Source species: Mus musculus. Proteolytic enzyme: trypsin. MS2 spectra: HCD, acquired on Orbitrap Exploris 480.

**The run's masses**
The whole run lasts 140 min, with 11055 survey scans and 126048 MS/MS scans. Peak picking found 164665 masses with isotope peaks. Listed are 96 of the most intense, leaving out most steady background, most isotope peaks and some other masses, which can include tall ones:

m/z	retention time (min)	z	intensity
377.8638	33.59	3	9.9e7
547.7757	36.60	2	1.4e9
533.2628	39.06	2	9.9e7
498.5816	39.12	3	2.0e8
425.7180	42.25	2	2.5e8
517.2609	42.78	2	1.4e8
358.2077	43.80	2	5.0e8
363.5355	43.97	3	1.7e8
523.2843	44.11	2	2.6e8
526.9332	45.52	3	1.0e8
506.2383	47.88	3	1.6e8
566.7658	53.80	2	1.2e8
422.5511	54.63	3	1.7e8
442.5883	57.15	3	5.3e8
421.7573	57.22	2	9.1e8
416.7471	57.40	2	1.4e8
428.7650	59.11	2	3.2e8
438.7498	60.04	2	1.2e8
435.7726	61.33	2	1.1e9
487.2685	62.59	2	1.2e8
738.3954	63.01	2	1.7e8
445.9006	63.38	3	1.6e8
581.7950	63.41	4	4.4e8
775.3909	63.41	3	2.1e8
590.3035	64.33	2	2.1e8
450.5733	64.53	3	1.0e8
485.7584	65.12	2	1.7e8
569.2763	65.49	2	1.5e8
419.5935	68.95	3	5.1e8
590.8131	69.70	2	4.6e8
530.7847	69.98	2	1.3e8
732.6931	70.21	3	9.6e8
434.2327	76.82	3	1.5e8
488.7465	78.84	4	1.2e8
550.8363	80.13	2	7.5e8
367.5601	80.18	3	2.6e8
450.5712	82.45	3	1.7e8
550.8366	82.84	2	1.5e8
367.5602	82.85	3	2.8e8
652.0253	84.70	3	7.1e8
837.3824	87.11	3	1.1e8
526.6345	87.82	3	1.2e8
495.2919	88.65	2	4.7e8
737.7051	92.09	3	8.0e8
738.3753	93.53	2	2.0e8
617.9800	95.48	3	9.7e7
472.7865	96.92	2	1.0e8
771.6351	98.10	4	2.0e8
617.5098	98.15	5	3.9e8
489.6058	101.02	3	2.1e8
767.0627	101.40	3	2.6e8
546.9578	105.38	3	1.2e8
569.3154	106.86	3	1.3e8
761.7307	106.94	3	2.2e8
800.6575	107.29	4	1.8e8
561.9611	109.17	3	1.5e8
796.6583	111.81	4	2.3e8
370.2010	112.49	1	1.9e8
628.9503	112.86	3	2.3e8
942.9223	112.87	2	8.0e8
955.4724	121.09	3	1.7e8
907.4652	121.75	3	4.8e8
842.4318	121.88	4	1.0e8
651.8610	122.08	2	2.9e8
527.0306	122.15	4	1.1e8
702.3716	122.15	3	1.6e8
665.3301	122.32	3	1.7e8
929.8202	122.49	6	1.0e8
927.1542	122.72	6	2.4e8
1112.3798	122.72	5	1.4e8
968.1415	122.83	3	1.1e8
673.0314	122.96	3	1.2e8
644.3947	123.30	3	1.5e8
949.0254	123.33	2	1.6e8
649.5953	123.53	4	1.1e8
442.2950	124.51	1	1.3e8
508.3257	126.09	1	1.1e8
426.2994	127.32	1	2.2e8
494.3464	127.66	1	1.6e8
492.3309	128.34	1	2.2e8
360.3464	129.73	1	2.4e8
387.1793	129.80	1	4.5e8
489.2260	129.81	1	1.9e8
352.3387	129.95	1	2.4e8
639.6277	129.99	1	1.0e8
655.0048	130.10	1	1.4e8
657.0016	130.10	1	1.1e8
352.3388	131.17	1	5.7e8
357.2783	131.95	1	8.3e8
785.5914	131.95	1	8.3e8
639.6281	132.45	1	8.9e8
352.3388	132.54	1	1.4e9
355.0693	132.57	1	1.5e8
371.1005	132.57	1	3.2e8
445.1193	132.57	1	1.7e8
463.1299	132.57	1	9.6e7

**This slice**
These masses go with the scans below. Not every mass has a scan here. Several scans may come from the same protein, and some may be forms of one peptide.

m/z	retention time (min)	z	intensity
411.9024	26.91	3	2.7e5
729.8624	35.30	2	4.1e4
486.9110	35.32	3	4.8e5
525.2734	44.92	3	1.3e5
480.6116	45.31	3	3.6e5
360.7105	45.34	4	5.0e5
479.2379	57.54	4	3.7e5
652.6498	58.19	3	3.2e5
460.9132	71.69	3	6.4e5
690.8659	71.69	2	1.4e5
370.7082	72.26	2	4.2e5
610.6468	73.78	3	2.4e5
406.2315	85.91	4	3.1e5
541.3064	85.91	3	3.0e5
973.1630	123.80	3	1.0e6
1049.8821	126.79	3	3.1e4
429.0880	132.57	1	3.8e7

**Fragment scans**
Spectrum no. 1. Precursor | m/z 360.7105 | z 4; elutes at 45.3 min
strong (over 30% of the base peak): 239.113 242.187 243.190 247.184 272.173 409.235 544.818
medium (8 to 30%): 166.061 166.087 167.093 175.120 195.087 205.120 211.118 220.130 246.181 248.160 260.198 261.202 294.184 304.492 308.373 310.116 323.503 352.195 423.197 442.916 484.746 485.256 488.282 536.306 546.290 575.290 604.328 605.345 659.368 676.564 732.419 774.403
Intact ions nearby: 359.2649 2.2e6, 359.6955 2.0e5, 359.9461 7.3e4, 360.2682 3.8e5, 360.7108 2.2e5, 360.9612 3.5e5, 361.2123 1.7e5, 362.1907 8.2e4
Annotated peaks: y2 248.160, y5 604.328, y6 732.419, y9^2 488.282, y10^2 544.818, y11^3 409.235, y12^3 442.916, b3 352.195, y10-NH3^2 536.306
Plausible peptides: {"ITHLSGVKDQLTK": "99%"}
Protein: Nucleoprotein TPR (Tpr, F6ZDS4)

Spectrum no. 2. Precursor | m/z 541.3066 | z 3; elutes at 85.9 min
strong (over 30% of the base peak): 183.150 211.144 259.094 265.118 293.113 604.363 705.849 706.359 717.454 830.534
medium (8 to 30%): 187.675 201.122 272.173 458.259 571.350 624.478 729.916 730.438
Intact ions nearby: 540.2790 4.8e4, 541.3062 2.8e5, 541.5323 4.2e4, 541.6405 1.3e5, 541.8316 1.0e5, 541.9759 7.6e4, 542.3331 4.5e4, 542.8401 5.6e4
Annotated peaks: y5 604.363, y6 717.454, y7 830.534, y12^2 729.916, b2 293.113, a2 265.118, EE internal 259.094, LTDK internal 458.259
Plausible peptides: {"YEEEIKILTDKLK": "90%"}
Protein: Isoform 2 of Tropomyosin alpha-3 chain (Tpm3, P21107-2) (or a close relative)

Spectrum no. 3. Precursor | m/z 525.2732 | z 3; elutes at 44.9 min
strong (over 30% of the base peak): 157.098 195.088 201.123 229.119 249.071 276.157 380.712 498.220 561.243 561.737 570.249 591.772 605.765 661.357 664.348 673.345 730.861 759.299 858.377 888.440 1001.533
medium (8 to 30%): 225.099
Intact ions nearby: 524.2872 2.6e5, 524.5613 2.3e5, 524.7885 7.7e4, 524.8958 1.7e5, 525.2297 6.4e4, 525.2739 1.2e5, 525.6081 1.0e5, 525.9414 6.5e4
Annotated peaks: y2 276.157, y7 888.440, y8 1001.533, y11^2 673.345, y12^2 730.861, b2 229.119, y11-H2O^2 664.348, a2 201.123
Plausible peptides: {"IDSEKLQNEQLEK": "90%"}
Protein: Nucleoprotein TPR (Tpr, F6ZDS4)

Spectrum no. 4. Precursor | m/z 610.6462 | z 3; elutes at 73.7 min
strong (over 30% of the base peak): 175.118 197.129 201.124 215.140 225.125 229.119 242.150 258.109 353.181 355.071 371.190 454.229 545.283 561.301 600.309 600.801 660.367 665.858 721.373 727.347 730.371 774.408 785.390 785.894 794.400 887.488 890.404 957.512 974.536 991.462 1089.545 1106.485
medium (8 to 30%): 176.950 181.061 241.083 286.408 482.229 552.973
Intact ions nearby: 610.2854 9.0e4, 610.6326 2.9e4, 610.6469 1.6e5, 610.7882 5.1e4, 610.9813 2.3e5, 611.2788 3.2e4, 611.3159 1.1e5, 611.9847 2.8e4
Annotated peaks: y4 561.301, y5 660.367, y6 774.408, y7 887.488, y8 974.536, y9 1089.545, y9^2 545.283, y11^2 665.858, y12^2 730.371, y13^2 794.400, b3 371.190, y8-NH3 957.512, y10-H2O^2 600.309, y10-NH3^2 600.801, y12-H2O^2 721.373, y13-H2O^2 785.390, y13-NH3^2 785.894, b2-H2O 225.125, b3-H2O 353.181, b4-H2O 482.229, a2 215.140, SL internal 201.124, VE internal 229.119, LQ internal 242.150, QE internal 258.109
Plausible peptides: {"ELQELQDSLNVEREK": "99%"}
Protein: Nucleoprotein TPR (Tpr, F6ZDS4)

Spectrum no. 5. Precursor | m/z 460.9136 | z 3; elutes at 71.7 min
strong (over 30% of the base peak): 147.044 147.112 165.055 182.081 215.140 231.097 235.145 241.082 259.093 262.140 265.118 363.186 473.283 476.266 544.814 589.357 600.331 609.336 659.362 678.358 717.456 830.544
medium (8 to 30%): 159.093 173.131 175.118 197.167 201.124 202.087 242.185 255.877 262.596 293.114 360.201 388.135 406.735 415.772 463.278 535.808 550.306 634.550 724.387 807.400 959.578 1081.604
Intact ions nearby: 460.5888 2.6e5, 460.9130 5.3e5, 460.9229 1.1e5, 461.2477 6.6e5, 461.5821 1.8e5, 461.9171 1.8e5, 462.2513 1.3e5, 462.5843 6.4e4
Relative to scan 2, this peptide measures about 241.18 Da lighter. Shared peaks include that scan's b2. Shifted by that mass, divided by the ion's charge: that scan's y5 to 363.186 (y3 here), y7 to 589.357 (y5 here), y12^2 to 609.336 (y10^2 here).
Annotated peaks: y1 147.112, y2 262.140, y3 363.186, y5 589.357, y6 717.456, y7 830.544, y7^2 415.772, y8 959.578, y9^2 544.814, y10^2 609.336, b2 293.114, y9-H2O^2 535.808, y10-H2O^2 600.331, a2 265.118, LT internal 215.140, EE-CO internal 231.097, EE-H2O internal 241.082, IK internal 242.185, EE internal 259.093, EEE internal 388.135
Plausible peptides: {"YEEEIKILTDK": "99%"}
Protein: Isoform 2 of Tropomyosin alpha-3 chain (Tpm3, P21107-2) (or a close relative)

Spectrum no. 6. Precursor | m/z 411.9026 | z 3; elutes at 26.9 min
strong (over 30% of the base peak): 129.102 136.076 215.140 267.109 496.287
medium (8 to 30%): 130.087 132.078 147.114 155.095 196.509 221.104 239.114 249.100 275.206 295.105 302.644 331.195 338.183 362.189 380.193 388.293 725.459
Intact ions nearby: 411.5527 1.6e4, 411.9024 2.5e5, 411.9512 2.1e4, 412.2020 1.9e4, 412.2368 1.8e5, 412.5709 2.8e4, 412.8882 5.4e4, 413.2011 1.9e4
Annotated peaks: y1 147.114, y2 275.206, y3 388.293, y6 725.459, y8^2 496.287, y8^3 331.195, b3 380.193, y1-H2O 129.102, y1-NH3 130.087, b3-H2O 362.189, a2 215.140, ISH internal 338.183
Plausible peptides: {"LEHEISHLKK": "95%"}
Protein: Nucleoprotein TPR (Tpr, F6ZDS4)

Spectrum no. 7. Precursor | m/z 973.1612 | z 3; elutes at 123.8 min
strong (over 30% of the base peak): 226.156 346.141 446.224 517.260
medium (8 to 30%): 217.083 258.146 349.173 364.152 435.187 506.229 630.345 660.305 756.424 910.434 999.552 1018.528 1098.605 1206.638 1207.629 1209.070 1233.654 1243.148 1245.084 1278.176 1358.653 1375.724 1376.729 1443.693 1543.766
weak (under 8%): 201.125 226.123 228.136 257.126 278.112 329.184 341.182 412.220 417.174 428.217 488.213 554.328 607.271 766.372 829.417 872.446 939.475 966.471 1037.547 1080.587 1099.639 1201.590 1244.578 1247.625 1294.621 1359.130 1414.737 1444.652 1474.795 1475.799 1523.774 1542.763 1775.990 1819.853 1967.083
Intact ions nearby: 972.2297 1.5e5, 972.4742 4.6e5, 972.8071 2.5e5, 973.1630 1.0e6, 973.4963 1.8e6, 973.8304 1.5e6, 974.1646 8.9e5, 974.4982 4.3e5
Annotated peaks: y3 349.173, y4 446.224, y5 517.260, y6 630.345, y9 999.552, y10 1098.605, y12 1375.724, y13 1474.795, y22^2 1206.638, b2 217.083, b3 364.152, b4 435.187, b5 506.229, b6 607.271, b14 1443.693, b15 1542.763, b17 1819.853, b17^2 910.434, y4-H2O 428.217, y10-H2O 1080.587, y23-NH3^2 1233.654, b3-H2O 346.141, b4-H2O 417.174, b5-H2O 488.213, b7-H2O 660.305, PK internal 226.156, VQ internal 228.136, QQ internal 257.126, NY internal 278.112, SQL internal 329.184, PKD internal 341.182, APKD internal 412.220, y12 M+1 1376.729, y13 M+1 1475.799, b15 M+1 1543.766
Plausible peptides: {"DTFAATASQLHSNVVNYVQQILAPKDS": "99%"}
Protein: Aminopeptidase B (Rnpep, Q8VCT3)

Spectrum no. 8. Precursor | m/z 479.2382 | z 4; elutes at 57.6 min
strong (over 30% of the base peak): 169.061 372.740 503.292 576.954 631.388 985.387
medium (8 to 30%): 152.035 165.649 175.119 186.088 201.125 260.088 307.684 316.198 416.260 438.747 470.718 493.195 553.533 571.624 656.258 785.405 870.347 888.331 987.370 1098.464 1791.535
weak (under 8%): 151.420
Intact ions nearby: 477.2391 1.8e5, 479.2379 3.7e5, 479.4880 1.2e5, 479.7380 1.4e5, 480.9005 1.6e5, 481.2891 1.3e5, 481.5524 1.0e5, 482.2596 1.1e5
Annotated peaks: y1 175.119, y3 416.260, y4 503.292, y5 631.388, y5^2 316.198, y6^2 372.740, y15^3 576.954, b2 186.088, y5-NH3^2 307.684, b2-NH3 169.061
Plausible peptides: {"GQPGDRDDVDDLKSQLR": "90%"}
Protein: Nucleoprotein TPR (Tpr, F6ZDS4)

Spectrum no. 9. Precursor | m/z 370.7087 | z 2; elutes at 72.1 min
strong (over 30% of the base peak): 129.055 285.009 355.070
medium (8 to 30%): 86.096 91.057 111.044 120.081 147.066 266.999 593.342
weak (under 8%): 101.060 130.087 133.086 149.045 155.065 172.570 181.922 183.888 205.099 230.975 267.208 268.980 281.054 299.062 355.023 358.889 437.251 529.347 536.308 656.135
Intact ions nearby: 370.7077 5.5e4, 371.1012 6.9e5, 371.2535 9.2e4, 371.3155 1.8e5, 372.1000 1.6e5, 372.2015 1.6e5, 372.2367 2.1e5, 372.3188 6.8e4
Annotated peaks: y5 536.308, y6 593.342, b2 205.099, y1-NH3 130.087, immonium F 120.081
Plausible peptides: {"FGFGGKK": "90%"}
Protein: Probable rRNA-processing protein EBP2 (Ebna1bp2, Q9D903)

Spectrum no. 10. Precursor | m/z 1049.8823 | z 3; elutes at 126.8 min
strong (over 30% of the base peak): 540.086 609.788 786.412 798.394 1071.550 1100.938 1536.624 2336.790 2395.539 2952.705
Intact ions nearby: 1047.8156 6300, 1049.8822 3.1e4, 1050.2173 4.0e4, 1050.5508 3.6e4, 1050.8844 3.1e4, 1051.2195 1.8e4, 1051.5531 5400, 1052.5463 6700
Annotated peaks: y8 786.412, y11 1071.550, b13^2 798.394
Plausible peptides: {"FFFQMSHPIPSYLIALAIGDLASAEVGPR": "60%"}
Protein: Aminopeptidase B (Rnpep, Q8VCT3), if the peptide is right

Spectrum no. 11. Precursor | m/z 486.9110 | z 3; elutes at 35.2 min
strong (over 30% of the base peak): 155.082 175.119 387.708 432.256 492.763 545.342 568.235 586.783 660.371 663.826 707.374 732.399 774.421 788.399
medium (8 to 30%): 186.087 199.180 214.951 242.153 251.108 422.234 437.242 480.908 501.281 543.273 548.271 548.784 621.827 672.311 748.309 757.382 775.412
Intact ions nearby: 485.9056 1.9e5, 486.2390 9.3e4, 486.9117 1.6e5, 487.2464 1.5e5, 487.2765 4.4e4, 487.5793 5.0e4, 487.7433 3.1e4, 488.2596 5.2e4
Annotated peaks: y1 175.119, y3 432.256, y4 545.342, y5 660.371, y6 774.421, y6^2 387.708, y7^2 437.242, y8^2 501.281, y6-NH3 757.382, y8-NH3^2 492.763, b5-H2O 568.235, precursor-H2O^3 480.908
Plausible peptides: {"QAEEQVNDLKER": "99%"}
Protein: Nucleoprotein TPR (Tpr, F6ZDS4)

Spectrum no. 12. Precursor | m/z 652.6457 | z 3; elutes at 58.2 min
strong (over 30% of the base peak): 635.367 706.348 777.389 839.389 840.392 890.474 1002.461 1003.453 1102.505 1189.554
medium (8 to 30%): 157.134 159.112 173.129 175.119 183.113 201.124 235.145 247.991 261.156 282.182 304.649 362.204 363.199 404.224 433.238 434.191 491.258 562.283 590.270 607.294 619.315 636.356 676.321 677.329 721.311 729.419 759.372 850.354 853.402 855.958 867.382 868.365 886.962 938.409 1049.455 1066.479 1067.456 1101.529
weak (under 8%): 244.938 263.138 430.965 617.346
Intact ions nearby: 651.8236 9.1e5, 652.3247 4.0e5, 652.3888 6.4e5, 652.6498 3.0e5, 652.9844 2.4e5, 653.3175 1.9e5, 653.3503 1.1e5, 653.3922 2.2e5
Annotated peaks: y1 175.119, y3 404.224, y4 491.258, y5 619.315, y6 706.348, y7 777.389, y8 890.474, b5 607.294, b7 867.382, b7^2 434.191, b8 938.409, b9 1066.479, y7-H2O 759.372, b5-NH3 590.270, b6-NH3 721.311, b7-NH3 850.354, b9-NH3 1049.455, a7 839.389
Plausible peptides: {"QHLNNMEAQLASQSTQR": "90%"}
Protein: Nucleoprotein TPR (Tpr, F6ZDS4)

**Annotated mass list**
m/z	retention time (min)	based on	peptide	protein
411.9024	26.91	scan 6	LEHEISHLKK	Tpr
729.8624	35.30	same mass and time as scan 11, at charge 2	QAEEQVNDLKER	Tpr
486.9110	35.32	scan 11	QAEEQVNDLKER	Tpr
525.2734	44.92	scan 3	IDSEKLQNEQLEK	Tpr
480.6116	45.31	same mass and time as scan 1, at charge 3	ITHLSGVKDQLTK	Tpr
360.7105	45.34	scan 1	ITHLSGVKDQLTK	Tpr
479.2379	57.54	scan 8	GQPGDRDDVDDLKSQLR	Tpr
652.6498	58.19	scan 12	QHLNNMEAQLASQSTQR	Tpr
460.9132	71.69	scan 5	YEEEIKILTDK	Tpm3 (or a close relative)
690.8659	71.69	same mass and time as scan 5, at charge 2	YEEEIKILTDK	Tpm3 (or a close relative)
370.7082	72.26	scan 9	FGFGGKK	Ebna1bp2
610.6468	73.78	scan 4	ELQELQDSLNVEREK	Tpr
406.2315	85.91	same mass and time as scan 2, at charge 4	YEEEIKILTDKLK	Tpm3 (or a close relative)
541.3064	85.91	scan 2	YEEEIKILTDKLK	Tpm3 (or a close relative)
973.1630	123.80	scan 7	DTFAATASQLHSNVVNYVQQILAPKDS	Rnpep
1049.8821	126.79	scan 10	FFFQMSHPIPSYLIALAIGDLASAEVGPR (uncertain)	Rnpep, if the peptide is right
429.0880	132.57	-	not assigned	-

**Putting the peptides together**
- Scans 1, 3, 4, 6, 8, 11 and 12: 7 peptides of Nucleoprotein TPR (Tpr, F6ZDS4). These scans cover residues 761-773, 918-927, 980-996, 1000-1028, 1308-1322 and 1634-1646 of its 2431 residues.
- Scans 2 and 5: 2 peptides of Isoform 2 of Tropomyosin alpha-3 chain (Tpm3, P21107-2). These scans cover residues 185-197 of its 248 residues. Each could also come from a close relative.